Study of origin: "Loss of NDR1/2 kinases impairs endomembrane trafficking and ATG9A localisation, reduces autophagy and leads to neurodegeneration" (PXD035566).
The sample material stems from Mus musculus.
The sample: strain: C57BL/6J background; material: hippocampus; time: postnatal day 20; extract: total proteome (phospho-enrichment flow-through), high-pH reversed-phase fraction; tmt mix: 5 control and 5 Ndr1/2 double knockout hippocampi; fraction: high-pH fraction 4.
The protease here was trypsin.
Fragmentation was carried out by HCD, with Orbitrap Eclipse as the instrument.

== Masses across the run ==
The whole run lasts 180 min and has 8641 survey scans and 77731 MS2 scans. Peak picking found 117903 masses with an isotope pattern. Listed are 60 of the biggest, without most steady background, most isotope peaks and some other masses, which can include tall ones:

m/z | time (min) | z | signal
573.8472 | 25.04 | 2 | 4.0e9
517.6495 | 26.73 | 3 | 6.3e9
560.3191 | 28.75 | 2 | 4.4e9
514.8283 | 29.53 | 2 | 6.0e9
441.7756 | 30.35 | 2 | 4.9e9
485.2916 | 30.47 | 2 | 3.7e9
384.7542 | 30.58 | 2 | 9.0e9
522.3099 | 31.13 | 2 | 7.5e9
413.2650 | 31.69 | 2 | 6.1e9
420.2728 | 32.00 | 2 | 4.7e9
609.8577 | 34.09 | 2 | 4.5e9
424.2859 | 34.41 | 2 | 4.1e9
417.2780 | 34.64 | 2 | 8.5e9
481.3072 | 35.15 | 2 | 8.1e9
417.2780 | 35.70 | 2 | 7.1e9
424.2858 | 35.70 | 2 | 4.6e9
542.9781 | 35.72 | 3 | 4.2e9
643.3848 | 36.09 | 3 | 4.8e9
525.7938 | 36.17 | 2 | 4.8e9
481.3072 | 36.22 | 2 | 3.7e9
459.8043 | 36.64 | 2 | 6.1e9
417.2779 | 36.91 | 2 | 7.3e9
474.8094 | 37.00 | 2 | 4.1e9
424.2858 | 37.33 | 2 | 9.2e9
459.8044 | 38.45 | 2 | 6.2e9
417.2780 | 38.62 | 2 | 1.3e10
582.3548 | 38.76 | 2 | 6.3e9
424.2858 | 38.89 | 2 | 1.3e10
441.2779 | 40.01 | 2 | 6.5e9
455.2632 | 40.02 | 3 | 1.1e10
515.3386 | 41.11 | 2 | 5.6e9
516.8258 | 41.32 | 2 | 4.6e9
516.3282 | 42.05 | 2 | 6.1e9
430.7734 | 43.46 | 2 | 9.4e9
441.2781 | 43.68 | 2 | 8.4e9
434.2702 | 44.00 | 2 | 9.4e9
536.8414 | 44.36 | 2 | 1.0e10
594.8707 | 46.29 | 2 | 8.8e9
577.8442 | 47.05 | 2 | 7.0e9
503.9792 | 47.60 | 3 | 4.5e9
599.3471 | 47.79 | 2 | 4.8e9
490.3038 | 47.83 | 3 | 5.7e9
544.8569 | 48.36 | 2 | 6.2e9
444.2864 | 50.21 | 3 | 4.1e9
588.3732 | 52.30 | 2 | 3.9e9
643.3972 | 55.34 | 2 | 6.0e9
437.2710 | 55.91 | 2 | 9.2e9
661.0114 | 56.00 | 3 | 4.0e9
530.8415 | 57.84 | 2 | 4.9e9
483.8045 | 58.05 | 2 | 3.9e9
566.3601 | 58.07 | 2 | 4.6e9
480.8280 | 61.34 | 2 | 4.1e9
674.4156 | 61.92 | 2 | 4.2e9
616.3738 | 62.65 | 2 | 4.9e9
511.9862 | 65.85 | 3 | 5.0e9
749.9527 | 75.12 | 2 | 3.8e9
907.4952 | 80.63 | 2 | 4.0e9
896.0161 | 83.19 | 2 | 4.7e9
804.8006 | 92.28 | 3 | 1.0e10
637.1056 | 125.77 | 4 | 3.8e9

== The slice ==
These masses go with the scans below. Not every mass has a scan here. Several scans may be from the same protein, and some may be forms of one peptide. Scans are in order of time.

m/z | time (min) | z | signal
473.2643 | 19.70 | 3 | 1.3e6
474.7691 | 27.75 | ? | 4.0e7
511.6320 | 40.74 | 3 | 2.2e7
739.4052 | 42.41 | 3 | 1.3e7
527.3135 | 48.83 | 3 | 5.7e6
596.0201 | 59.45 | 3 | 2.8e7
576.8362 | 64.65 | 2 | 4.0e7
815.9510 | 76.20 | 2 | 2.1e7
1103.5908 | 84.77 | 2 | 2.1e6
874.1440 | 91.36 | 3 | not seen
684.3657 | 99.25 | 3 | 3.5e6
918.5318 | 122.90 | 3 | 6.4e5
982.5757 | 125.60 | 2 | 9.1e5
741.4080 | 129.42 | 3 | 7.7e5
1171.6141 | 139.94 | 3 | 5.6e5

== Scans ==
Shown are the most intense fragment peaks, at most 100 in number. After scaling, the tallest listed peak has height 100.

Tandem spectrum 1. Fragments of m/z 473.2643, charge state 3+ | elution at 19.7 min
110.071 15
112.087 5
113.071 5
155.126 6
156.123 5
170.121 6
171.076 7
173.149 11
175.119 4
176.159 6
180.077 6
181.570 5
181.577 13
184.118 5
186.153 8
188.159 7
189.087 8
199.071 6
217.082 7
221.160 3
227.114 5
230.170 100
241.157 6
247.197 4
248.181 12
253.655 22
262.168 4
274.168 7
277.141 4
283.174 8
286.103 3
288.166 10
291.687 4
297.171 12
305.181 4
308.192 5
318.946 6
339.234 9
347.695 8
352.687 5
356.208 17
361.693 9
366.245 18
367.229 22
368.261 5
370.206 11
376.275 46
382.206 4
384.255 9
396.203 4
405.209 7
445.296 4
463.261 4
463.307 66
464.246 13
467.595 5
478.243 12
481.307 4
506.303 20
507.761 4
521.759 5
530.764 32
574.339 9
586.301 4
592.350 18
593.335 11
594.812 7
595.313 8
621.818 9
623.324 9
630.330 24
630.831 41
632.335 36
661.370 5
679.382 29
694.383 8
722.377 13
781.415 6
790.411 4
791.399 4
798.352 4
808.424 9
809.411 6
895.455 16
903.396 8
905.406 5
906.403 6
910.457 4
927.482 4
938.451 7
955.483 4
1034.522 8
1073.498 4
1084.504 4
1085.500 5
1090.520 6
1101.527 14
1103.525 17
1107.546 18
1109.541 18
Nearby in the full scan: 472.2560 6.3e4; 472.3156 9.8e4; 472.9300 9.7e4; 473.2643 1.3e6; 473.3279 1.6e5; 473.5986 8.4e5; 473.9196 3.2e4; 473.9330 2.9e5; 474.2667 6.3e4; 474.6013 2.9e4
Candidates:
#1 [TMT6plex]-HRSESESK[TMT6plex] | secure
From: Serine/arginine repetitive matrix protein 2 (Srrm2, Q8BTI8)
Peak annotations:
110.071 → imm(H)
112.087 → imm(R-NH3)
184.118 → b1++
230.170 → cleaved tag
253.655 → b2-NH3++
262.168 → b2++
288.166 → y3-NH3++
297.171 → b3-NH3++
339.234 → a1+
361.693 → b4-NH3++
367.229 → b1+
370.206 → b4++
376.275 → y1+
396.203 → y5-NH3++
405.209 → b5-NH3++
445.296 → y2-H2O+
463.307 → y2+
478.243 → b6++
506.303 → b2-NH3+
521.759 → b7++
574.339 → y3-H2O+
592.350 → y3+
593.335 → b3-NH3+
661.370 → y4-H2O+
679.382 → y4+
722.377 → b4-NH3+
790.411 → y5-H2O+
791.399 → y5-NH3+
808.424 → y5+
809.411 → b5-NH3+
895.455 → y6+
927.482 → a6+
938.451 → b6-NH3+
955.483 → b6+
1034.522 → y7-NH3+

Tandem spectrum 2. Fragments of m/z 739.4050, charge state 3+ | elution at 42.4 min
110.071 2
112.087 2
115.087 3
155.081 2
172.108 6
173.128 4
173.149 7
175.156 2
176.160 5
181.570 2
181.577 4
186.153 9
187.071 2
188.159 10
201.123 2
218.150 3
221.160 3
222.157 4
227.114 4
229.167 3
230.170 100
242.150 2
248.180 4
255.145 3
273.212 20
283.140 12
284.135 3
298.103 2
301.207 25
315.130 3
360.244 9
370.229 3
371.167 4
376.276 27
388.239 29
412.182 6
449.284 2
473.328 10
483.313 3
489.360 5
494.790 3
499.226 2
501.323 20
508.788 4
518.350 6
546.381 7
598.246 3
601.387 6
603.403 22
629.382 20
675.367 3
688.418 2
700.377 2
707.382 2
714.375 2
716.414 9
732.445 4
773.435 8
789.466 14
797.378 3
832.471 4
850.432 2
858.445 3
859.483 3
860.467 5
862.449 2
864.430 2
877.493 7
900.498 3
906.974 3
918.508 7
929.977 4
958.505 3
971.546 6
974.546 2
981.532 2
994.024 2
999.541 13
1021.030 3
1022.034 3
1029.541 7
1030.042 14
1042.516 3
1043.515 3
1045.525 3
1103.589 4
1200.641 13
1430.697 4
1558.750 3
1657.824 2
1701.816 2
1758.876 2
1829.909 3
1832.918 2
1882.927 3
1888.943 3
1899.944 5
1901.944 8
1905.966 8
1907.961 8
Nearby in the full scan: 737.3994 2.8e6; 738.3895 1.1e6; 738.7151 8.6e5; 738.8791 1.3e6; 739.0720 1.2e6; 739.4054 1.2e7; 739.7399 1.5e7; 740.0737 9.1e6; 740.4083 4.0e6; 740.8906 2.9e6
Candidates:
#1 [TMT6plex]-ASLQSGSRPGQEGEGGLK[TMT6plex] | secure
From: Protein HEXIM1 (Hexim1, Q8R409)
Peak annotations:
112.087 → imm(R-NH3)
155.081 → int(PG)
173.128 → int(SL-CO)
187.071 → int(EG)
201.123 → int(SL)
230.170 → cleaved tag
242.150 → int(LQ)
273.212 → a1+
283.140 → int(PGQ)
301.207 → b1+
315.130 → int(GQE)
360.244 → a2+
370.229 → b2-H2O+
376.276 → y1+
388.239 → b2+
412.182 → int(PGQE)
473.328 → a3+
483.313 → b3-H2O+
489.360 → y2+
501.323 → b3+
508.788 → b8++
546.381 → y3+
598.246 → int(PGQEGE)
601.387 → a4+
603.403 → y4+
629.382 → b4+
688.418 → a5+
714.375 → b12++
716.414 → b5+
732.445 → y5+
773.435 → b6+
789.466 → y6+
832.471 → a7+
858.445 → y15++
860.467 → b7+
864.430 → b16++
900.498 → y7-H2O+
918.508 → y7+
958.505 → y17++
999.541 → b8-NH3+
1029.541 → y8-NH3+
1103.589 → y9+
1200.641 → y10+

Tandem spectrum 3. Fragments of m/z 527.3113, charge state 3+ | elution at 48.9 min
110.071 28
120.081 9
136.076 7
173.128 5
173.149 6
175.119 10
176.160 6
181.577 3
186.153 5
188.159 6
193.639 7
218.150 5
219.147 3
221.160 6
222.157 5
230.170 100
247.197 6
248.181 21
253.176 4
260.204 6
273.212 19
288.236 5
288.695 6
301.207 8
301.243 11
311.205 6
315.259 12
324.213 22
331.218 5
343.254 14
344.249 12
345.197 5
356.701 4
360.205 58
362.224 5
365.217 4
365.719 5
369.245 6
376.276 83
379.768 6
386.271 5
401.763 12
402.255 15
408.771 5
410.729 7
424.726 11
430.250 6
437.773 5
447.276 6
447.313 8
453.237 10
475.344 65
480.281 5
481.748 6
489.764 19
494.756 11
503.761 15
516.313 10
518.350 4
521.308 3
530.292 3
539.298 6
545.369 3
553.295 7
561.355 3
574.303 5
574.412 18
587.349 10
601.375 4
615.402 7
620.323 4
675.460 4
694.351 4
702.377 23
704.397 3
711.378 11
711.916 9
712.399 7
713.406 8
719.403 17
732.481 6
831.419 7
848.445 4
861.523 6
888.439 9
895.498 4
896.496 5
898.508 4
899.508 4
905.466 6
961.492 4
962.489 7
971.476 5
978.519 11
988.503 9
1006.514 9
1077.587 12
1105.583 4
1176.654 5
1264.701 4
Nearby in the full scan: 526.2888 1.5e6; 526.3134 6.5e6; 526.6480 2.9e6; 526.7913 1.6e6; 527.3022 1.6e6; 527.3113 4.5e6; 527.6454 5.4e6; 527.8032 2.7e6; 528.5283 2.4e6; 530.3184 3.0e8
Candidates:
#1 [TMT6plex]-RFADEGTVVK[TMT6plex] | secure
From: Putative E3 ubiquitin-protein ligase UBR7 (Ubr7, Q8BU04)
Peak annotations:
120.081 → imm(F)
193.639 → b1++
230.170 → cleaved tag
360.205 → b4++
376.276 → y1+
386.271 → b1+
424.726 → b5++
453.237 → b6++
475.344 → y2+
494.756 → b7-H2O++
503.761 → b7++
516.313 → b2-NH3+
521.308 → prec-H2O+++
553.295 → b8++
574.412 → y3+
587.349 → b3-NH3+
675.460 → y4+
702.377 → b4-NH3+
719.403 → b4+
732.481 → y5+
831.419 → b5-NH3+
848.445 → b5+
861.523 → y6+
888.439 → b6-NH3+
905.466 → b6+
978.519 → a7+
988.503 → b7-H2O+
1006.514 → b7+
1077.587 → a8+
1105.583 → b8+
1176.654 → y9-H2O+

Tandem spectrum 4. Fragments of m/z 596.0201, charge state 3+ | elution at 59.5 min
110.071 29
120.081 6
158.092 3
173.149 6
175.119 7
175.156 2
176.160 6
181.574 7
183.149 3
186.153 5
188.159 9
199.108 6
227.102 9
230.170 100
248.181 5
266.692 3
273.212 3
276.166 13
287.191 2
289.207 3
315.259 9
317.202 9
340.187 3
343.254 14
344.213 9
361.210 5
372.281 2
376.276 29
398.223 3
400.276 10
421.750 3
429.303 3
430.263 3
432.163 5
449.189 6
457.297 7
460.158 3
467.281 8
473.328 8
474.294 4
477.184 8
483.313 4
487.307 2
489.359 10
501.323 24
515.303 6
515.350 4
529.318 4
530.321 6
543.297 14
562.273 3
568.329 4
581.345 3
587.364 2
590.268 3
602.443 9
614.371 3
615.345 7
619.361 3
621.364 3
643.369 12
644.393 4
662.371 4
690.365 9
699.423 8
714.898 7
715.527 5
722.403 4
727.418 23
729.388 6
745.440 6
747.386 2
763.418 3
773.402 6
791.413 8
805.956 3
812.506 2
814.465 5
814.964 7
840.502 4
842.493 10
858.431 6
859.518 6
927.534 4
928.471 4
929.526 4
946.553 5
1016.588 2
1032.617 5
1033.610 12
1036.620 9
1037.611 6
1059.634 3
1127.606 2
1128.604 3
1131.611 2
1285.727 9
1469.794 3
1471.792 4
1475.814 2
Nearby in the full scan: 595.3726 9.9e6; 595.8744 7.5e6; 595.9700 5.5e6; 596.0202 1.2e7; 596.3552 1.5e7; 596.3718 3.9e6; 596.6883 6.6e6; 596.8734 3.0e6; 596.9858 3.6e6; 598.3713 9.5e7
Candidates:
#1 [TMT6plex]-LGTPELSPTERK[TMT6plex] | secure
From: Acetyl-CoA carboxylase 1 (Acaca, Q5SWU9)
Peak annotations:
230.170 → cleaved tag
266.692 → y2++
315.259 → a1+
340.187 → int(PEL)
343.254 → b1+
372.281 → a2+
376.276 → y1+
400.276 → b2+
421.750 → y5-NH3++
430.263 → y5++
473.328 → a3+
483.313 → b3-H2O+
501.323 → b3+
515.350 → y2-NH3+
530.321 → y7++
643.369 → y9++
644.393 → y3-NH3+
699.423 → a5+
722.403 → y11++
727.418 → b5+
745.440 → y4-NH3+
812.506 → a6+
840.502 → b6+
842.493 → y5-NH3+
859.518 → y5+
927.534 → b7+
929.526 → y6-NH3+
946.553 → y6+
1059.634 → y7+
1285.727 → y9+
Probable co-eluting peptide: [TMT6plex]-SPEFTHENPLETR [z=3] - y1+ 175.119, y2+ 276.166, b3+ 543.297, y5+ 615.345, b4+ 690.365, y6+ 729.388, b5+ 791.413, y7+ 858.431, b6+ 928.471

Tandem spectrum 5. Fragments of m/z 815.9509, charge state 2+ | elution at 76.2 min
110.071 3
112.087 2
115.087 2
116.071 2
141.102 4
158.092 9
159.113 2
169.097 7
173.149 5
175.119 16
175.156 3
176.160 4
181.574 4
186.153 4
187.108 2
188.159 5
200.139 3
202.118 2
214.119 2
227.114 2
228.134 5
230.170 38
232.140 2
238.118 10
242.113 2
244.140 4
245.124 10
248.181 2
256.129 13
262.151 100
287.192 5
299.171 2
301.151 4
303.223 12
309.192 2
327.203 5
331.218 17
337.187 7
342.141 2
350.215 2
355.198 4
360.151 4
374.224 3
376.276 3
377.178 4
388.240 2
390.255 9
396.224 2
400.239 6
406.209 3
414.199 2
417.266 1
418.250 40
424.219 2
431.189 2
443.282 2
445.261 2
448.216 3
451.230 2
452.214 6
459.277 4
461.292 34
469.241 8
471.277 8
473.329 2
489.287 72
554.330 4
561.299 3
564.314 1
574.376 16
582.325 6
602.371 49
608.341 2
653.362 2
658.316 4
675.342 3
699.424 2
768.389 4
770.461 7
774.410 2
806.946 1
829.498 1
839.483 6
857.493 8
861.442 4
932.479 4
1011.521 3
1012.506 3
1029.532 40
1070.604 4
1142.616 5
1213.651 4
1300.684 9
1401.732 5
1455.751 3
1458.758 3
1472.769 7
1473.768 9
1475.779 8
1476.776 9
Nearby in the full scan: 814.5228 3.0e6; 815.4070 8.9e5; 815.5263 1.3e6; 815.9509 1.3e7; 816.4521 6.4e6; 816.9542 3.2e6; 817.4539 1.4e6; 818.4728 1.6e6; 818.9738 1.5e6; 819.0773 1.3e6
Candidates:
#1 [TMT6plex]-TSAIPASVNLADSR | secure
From: Serine/arginine repetitive matrix protein 2 (Srrm2, Q8BTI8)
Peak annotations:
112.087 → imm(R-NH3)
141.102 → int(PA-CO)
158.092 → y1-NH3+
159.113 → int(SV-CO)
169.097 → int(PA)
175.119 → y1+
187.108 → int(SV)
200.139 → int(NL-CO)
214.119 → int(VN)
228.134 → int(NL)
230.170 → cleaved tag
238.118 → int(PAS-H2O)
244.140 → y2-H2O+
245.124 → y2-NH3+
256.129 → int(PAS)
262.151 → y2+
299.171 → int(NLA)
301.151 → int(SVN)
303.223 → a1+
327.203 → int(VNL)
331.218 → b1+
355.198 → int(PASV)
360.151 → y3-NH3+
377.178 → y3+
390.255 → a2+
400.239 → b2-H2O+
414.199 → int(NLAD)
418.250 → b2+
431.189 → y4-NH3+
448.216 → y4+
461.292 → a3+
469.241 → int(PASVN)
471.277 → b3-H2O+
489.287 → b3+
561.299 → y5+
574.376 → a4+
582.325 → int(PASVNL)
602.371 → b4+
658.316 → y6-NH3+
675.342 → y6+
699.424 → b5+
770.461 → b6+
774.410 → y7+
806.946 → prec-H2O++
829.498 → a7+
839.483 → b7-H2O+
857.493 → b7+
861.442 → y8+
932.479 → y9+
1011.521 → y10-H2O+
1012.506 → y10-NH3+
1029.532 → y10+
1070.604 → b9+
1142.616 → y11+
1213.651 → y12+
1300.684 → y13+

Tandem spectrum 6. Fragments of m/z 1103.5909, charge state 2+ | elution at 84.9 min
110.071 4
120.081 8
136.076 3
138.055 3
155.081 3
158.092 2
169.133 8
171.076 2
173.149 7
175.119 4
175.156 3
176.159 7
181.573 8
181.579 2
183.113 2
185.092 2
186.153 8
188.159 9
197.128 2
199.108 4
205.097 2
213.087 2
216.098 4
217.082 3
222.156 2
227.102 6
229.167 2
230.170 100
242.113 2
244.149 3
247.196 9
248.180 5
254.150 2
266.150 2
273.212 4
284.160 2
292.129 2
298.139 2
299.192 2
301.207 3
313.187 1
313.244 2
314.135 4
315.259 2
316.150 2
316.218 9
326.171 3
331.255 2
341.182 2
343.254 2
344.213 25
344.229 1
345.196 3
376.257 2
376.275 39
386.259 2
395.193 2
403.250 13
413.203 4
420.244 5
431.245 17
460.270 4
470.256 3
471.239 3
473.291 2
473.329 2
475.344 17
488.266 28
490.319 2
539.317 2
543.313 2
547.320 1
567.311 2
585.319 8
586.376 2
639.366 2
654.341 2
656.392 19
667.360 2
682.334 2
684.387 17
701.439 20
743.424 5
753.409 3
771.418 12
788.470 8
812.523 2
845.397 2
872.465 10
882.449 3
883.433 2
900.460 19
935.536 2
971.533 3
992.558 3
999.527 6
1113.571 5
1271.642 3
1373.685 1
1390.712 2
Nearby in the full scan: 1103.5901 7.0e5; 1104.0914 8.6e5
Candidates:
#1 [TMT6plex]-NSGPVSEVNTGFSPEVK[TMT6plex] | secure
From: Serine/arginine repetitive matrix protein 2 (Srrm2, Q8BTI8)
Peak annotations:
120.081 → imm(F)
155.081 → int(GP)
169.133 → int(PV-CO)
185.092 → int(SP)
197.128 → int(PV)
199.108 → int(PE-CO)
205.097 → int(GF)
216.098 → int(NT)
217.082 → int(SE)
227.102 → int(PE)
230.170 → cleaved tag
242.113 → int(SGP)
254.150 → int(GPV)
266.150 → int(PVS-H2O)
284.160 → int(PVS)
292.129 → int(GFS)
298.139 → int(VSE-H2O)
314.135 → int(SPE)
316.150 → int(VSE)
316.218 → a1+
326.171 → int(PEV)
341.182 → int(SGPV)
344.213 → b1+
376.275 → y1+
403.250 → a2+
413.203 → int(PVSE)
431.245 → b2+
460.270 → a3+
470.256 → b3-H2O+
471.239 → b3-NH3+
475.344 → y2+
488.266 → b3+
567.311 → b4-H2O+
585.319 → b4+
586.376 → y3-H2O+
656.392 → a5+
667.360 → b5-NH3+
684.387 → b5+
701.439 → y4+
743.424 → a6+
753.409 → b6-H2O+
771.418 → b6+
788.470 → y5+
872.465 → a7+
882.449 → b7-H2O+
883.433 → b7-NH3+
900.460 → b7+
935.536 → y6+
971.533 → a8+
992.558 → y7+
999.527 → b8+
1113.571 → b9+
1271.642 → b11+

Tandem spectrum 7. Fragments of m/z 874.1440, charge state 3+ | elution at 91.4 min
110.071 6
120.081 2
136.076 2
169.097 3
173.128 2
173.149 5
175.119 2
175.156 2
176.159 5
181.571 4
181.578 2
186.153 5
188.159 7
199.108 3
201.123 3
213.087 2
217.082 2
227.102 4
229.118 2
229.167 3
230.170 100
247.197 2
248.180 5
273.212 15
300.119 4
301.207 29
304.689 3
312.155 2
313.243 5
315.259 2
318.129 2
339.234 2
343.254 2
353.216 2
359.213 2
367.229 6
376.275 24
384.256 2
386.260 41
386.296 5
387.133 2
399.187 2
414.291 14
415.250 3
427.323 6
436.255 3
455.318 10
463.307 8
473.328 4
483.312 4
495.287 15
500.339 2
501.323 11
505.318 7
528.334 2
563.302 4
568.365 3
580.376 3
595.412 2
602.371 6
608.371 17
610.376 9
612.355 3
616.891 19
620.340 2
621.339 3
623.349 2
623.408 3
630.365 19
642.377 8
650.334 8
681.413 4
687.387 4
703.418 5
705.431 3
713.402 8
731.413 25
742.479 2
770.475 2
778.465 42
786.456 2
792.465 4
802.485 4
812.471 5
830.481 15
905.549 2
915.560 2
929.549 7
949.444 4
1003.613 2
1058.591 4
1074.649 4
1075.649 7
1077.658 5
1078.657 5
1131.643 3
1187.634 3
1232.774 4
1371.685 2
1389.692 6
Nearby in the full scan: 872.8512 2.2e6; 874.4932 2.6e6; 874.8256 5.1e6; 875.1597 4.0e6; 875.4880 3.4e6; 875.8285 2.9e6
Candidates:
#1 [TMT6plex]-HQLPPLQTNAC[Carbamidomethyl]PELSSLEK[TMT6plex] | probable
From: Protein HEXIM1 (Hexim1, Q8R409)
Peak annotations:
110.071 → imm(H)
230.170 → cleaved tag
304.689 → b3++
339.234 → a1+
353.216 → b4++
367.229 → b1+
376.275 → y1+
495.287 → b2+
505.318 → y2+
580.376 → a3+
608.371 → b3+
621.339 → b9-NH3++
705.431 → b4+
792.465 → y5+
905.549 → y6+
915.560 → b6+
1131.643 → y8+
Probable co-eluting peptide: [TMT6plex]-ALSETVVEESDPK[TMT6plex]PAFSK[TMT6plex] [z=3] - b2+ 414.291, y2+ 463.307, b3+ 501.323, y3+ 610.376, b4+ 630.365, y4+ 681.413, b5+ 731.413, y5+ 778.465, b6+ 830.481, b7+ 929.549, b8+ 1058.591, b9+ 1187.634, y7+ 1232.774, b11+ 1389.692

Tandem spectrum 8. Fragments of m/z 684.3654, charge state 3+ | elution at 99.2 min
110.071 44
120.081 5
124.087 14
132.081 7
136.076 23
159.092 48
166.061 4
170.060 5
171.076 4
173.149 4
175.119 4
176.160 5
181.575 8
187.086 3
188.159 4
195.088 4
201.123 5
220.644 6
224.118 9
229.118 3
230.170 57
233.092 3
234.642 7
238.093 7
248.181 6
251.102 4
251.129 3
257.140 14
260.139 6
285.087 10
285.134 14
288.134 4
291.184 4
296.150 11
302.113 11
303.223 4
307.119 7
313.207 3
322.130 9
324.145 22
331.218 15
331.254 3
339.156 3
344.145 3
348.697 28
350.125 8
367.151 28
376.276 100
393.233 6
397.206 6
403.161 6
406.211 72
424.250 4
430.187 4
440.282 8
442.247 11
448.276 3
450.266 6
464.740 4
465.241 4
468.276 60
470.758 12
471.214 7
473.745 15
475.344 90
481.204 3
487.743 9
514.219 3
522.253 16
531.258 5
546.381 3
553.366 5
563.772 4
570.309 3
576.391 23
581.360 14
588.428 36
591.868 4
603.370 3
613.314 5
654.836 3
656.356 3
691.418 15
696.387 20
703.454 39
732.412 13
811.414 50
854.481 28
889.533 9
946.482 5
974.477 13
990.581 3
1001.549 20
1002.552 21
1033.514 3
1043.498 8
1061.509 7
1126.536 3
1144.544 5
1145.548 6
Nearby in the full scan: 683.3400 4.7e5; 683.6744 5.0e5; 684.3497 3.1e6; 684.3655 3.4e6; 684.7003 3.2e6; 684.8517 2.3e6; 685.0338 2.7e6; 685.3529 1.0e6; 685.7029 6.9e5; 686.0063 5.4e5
Candidates:
#1 [TMT6plex]-THIDDYSTWDIVK[TMT6plex] | secure
From: Palmitoyltransferase ZDHHC17 (Zdhhc17, Q80TN5)
Peak annotations:
110.071 → imm(H)
136.076 → imm(Y)
159.092 → imm(W)
201.123 → int(ID-CO)
229.118 → int(ID)
230.170 → cleaved tag
233.092 → int(YS-H2O)
234.642 → b2++
251.102 → int(YS)
260.139 → int(TW-CO)
288.134 → int(TW)
291.184 → b3++
302.113 → int(WD)
303.223 → a1+
331.218 → b1+
344.145 → int(IDD)
348.697 → b4++
376.276 → y1+
397.206 → b5-H2O++
403.161 → int(TWD)
406.211 → b5++
440.282 → a2+
450.266 → b2-H2O+
468.276 → b2+
475.344 → y2+
481.204 → int(HIDD)
487.743 → b6++
522.253 → b7-H2O++
531.258 → b7++
553.366 → a3+
581.360 → b3+
588.428 → y3+
696.387 → b4+
703.454 → y4+
811.414 → b5+
889.533 → y5+
946.482 → a6+
974.477 → b6+
990.581 → y6+
1033.514 → a7+
1043.498 → b7-H2O+
1061.509 → b7+
1144.544 → b8-H2O+
1145.548 → b8-H2O+ iso1

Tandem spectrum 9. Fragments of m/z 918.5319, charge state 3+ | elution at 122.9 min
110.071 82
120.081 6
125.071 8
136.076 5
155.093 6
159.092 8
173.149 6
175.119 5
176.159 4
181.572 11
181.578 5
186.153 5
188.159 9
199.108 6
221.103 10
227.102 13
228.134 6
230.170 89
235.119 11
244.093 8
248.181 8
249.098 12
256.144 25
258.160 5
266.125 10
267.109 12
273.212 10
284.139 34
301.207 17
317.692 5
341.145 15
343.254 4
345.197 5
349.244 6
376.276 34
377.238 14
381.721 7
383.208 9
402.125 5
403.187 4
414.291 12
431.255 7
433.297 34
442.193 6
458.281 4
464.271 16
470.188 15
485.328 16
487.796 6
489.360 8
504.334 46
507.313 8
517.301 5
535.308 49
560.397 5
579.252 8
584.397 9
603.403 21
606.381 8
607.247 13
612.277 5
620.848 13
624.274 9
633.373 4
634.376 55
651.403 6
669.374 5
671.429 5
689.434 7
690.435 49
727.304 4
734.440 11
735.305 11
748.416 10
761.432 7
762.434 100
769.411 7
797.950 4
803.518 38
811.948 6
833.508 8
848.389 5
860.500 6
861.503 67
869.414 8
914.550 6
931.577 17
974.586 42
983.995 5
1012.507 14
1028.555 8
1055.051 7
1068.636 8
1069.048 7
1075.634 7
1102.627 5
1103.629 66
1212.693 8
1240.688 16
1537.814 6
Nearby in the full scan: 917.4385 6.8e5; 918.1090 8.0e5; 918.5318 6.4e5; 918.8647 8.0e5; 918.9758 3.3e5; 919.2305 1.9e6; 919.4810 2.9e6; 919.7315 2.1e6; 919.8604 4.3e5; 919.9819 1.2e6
Candidates:
#1 [TMT6plex]-ALAVSAGDNLVLTLPDREAELK[TMT6plex] | probable
From: Dyslexia-associated protein KIAA0319 homolog (Kiaa0319, Q5SZV5)
Peak annotations:
230.170 → cleaved tag
273.212 → a1+
301.207 → b1+
376.276 → y1+
414.291 → b2+
485.328 → b3+
487.796 → y6++
489.360 → y2+
584.397 → b4+
671.429 → b5+
689.434 → y4+
974.586 → y6+
1028.555 → b9+
Probable co-eluting peptide: [TMT6plex]-FSAVQVLEHPWVNDDGLPENEHQLSVAGK[TMT6plex] [z=4] - y2+ 433.297, b2+ 464.271, y3+ 504.334, b3+ 535.308, y4+ 603.403, b4+ 634.376, y5+ 690.435, b5+ 762.434, y6+ 803.518, b6+ 861.503, y7+ 931.577, y8+ 1068.636, b8+ 1103.629, b9+ 1240.688, y12+ 1537.814

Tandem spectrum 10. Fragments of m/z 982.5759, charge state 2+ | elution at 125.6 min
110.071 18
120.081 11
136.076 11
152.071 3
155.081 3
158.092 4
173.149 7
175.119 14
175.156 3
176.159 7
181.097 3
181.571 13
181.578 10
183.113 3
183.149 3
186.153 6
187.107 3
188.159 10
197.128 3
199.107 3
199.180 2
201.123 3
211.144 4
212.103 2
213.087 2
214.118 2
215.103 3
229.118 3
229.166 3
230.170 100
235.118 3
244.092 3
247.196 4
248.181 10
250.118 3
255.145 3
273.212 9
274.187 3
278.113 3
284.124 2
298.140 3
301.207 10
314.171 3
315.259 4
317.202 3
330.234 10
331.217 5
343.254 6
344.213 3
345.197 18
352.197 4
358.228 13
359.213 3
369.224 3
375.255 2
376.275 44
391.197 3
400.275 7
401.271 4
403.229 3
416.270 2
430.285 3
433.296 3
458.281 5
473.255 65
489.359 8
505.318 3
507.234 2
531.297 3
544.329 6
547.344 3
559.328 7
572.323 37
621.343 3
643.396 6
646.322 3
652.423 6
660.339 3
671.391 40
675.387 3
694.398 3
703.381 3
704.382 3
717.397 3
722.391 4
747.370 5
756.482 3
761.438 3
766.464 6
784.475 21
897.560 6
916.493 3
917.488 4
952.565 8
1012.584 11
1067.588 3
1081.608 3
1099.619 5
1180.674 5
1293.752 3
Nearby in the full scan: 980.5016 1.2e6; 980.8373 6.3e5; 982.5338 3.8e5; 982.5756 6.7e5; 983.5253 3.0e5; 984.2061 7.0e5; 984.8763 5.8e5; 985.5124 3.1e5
Candidates:
#1 [TMT6plex]-QDVVILDSVNYIK[TMT6plex] | secure
From: Protein KTI12 homolog (Kti12, Q9D1R2)
Peak annotations:
136.076 → imm(Y)
187.107 → int(SV)
201.123 → int(LD-CO)
214.118 → int(VN)
215.103 → int(DV)
229.118 → int(LD)
230.170 → cleaved tag
250.118 → int(NY-CO)
278.113 → int(NY)
314.171 → int(DVV)
330.234 → a1+
358.228 → b1+
376.275 → y1+
391.197 → int(NYI)
473.255 → b2+
489.359 → y2+
544.329 → a3+
572.323 → b3+
643.396 → a4+
652.423 → y3+
671.391 → b4+
756.482 → a5+
766.464 → y4+
784.475 → b5+
897.560 → b6+
952.565 → y6+
1012.584 → b7+
1067.588 → y7+
1081.608 → b8-H2O+
1099.619 → b8+
1180.674 → y8+
1293.752 → y9+

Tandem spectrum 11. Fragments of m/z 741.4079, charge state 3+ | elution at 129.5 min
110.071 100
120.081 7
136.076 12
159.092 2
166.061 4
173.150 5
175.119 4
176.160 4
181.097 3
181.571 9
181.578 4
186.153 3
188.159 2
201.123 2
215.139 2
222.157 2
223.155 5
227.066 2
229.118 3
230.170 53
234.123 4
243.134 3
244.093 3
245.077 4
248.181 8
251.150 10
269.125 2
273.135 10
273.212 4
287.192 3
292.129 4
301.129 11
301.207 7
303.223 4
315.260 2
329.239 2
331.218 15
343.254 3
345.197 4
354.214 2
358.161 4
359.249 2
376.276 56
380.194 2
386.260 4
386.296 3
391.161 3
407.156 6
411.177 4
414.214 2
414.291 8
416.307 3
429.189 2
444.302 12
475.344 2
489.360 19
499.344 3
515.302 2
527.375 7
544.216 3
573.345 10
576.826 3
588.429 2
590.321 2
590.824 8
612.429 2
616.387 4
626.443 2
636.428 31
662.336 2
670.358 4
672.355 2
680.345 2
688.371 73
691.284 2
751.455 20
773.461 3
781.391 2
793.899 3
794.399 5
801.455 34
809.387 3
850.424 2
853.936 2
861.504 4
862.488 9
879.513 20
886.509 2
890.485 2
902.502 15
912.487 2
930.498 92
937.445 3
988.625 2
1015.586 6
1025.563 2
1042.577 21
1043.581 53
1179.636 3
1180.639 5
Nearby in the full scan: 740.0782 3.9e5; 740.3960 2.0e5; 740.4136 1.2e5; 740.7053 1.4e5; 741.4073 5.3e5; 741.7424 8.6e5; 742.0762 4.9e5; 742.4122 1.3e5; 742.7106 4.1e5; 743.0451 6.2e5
Candidates:
#1 [TMT6plex]-TIEDLELHYQDFIK[TMT6plex] | secure
From: Desmoplakin (Dsp, E9Q557)
Peak annotations:
110.071 → imm(H)
120.081 → imm(F)
136.076 → imm(Y)
201.123 → int(DL-CO)
215.139 → int(IE-CO)
223.155 → int(LH-CO)
227.066 → int(ED-H2O)
229.118 → int(DL)
230.170 → cleaved tag
243.134 → int(IE)
244.093 → int(QD)
245.077 → int(ED)
251.150 → int(LH)
273.135 → int(HY-CO)
292.129 → int(YQ)
301.129 → int(HY)
303.223 → a1+
331.218 → b1+
358.161 → int(IED)
359.249 → y1-NH3+
376.276 → y1+
380.194 → int(ELH)
391.161 → int(QDF)
407.156 → int(YQD)
414.214 → int(LHY)
416.307 → a2+
429.189 → int(HYQ)
444.302 → b2+
489.360 → y2+
544.216 → int(HYQD)
573.345 → b3+
590.321 → y7++
590.824 → b8++
636.428 → y3+
670.358 → b4-H2O+
672.355 → b9++
688.371 → b4+
751.455 → y4+
773.461 → a5+
793.899 → b11++
794.399 → b11++ iso1
801.455 → b5+
861.504 → y5-H2O+
862.488 → y5-NH3+
879.513 → y5+
902.502 → a6+
912.487 → b6-H2O+
930.498 → b6+
1015.586 → a7+
1025.563 → b7-H2O+
1042.577 → y6+
1043.581 → b7+
1179.636 → y7+
1180.639 → b8+

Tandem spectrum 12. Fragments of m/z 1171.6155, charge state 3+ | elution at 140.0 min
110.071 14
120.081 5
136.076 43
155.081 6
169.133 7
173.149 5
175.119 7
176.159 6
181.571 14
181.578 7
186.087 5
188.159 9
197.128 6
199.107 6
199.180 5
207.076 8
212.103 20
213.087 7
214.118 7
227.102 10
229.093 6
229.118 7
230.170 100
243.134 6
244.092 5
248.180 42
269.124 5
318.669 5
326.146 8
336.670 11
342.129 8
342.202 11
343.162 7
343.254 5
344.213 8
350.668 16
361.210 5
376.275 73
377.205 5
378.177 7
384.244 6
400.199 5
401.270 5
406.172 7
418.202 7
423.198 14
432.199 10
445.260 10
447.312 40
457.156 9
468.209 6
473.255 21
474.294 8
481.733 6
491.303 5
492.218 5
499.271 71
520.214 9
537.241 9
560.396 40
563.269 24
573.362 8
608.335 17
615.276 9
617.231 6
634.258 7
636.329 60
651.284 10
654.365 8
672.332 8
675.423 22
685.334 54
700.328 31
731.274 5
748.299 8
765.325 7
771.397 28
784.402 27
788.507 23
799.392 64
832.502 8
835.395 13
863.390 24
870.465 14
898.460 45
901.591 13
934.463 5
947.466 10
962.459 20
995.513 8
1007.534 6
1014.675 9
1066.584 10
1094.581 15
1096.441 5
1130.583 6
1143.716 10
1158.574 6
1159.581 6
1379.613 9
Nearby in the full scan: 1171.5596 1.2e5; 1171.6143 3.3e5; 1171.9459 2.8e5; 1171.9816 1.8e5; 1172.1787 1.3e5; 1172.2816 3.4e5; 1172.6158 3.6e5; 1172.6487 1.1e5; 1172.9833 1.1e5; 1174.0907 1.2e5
Candidates:
#1 [TMT6plex]-M[Oxidation]ADHYVPVPGGPNNNNYANVELILDIAK[TMT6plex] | secure
From: Acetyl-CoA carboxylase 1 (Acaca, Q5SWU9)
Peak annotations:
110.071 → imm(H)
136.076 → imm(Y)
212.103 → int(PGG)
230.170 → cleaved tag
269.124 → int(GPN)
326.146 → int(PNN)
342.202 → int(VEL)
343.162 → int(NVE)
350.668 → b4++
376.275 → y1+
377.205 → b1+
384.244 → b2-CH4SO+
400.199 → int(HYV)
423.198 → b5-H2O++
432.199 → b5++
447.312 → y2+
481.733 → b6++
499.271 → b3-CH4SO+
537.241 → int(PGGPNN)
560.396 → y3+
563.269 → b3+
636.329 → b4-CH4SO+
672.332 → a4+
675.423 → y4+
685.334 → b11++
700.328 → b4+
788.507 → y5+
799.392 → b5-CH4SO+
835.395 → a5+
863.390 → b5+
898.460 → b6-CH4SO+
901.591 → y6+
934.463 → a6+
962.459 → b6+
995.513 → b7-CH4SO+
1014.675 → y7+
1094.581 → b8-CH4SO+
1130.583 → a8+
1143.716 → y8+
1158.574 → b8+
1159.581 → b8+ iso1

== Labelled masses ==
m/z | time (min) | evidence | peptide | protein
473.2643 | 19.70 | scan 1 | [TMT6plex]-HRSESESK[TMT6plex] | Srrm2
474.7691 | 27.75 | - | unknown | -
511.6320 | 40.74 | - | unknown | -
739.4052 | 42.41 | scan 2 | [TMT6plex]-ASLQSGSRPGQEGEGGLK[TMT6plex] | Hexim1
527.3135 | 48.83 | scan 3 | [TMT6plex]-RFADEGTVVK[TMT6plex] | Ubr7
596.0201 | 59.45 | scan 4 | [TMT6plex]-LGTPELSPTERK[TMT6plex] | Acaca
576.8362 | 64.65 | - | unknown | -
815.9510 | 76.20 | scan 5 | [TMT6plex]-TSAIPASVNLADSR | Srrm2
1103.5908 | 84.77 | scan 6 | [TMT6plex]-NSGPVSEVNTGFSPEVK[TMT6plex] | Srrm2
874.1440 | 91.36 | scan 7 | [TMT6plex]-HQLPPLQTNAC[Carbamidomethyl]PELSSLEK[TMT6plex] | Hexim1
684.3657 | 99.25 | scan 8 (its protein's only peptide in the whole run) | [TMT6plex]-THIDDYSTWDIVK[TMT6plex] | Zdhhc17 (rests on one peptide)
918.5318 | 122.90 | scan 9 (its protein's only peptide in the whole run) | [TMT6plex]-ALAVSAGDNLVLTLPDREAELK[TMT6plex] | Kiaa0319 (rests on one peptide)
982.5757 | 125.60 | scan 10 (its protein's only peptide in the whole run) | [TMT6plex]-QDVVILDSVNYIK[TMT6plex] | Kti12 (rests on one peptide)
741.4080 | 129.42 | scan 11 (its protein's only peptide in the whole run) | [TMT6plex]-TIEDLELHYQDFIK[TMT6plex] | Dsp (rests on one peptide)
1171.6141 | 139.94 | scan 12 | [TMT6plex]-M[Oxidation]ADHYVPVPGGPNNNNYANVELILDIAK[TMT6plex] | Acaca

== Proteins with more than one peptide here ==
- Scans 1, 5 and 6: 3 peptides of Serine/arginine repetitive matrix protein 2 (Srrm2, Q8BTI8). These scans cover residues 218-225, 1293-1309 and 2199-2212 of its 2703 residues.
- Scans 2 and 7: 2 peptides of Protein HEXIM1 (Hexim1, Q8R409). These scans cover residues 51-87 of its 356 residues.
- Scans 4 and 12: 2 peptides of Acetyl-CoA carboxylase 1 (Acaca, Q5SWU9). These scans cover residues 170-197 and 2150-2161 of its 2345 residues.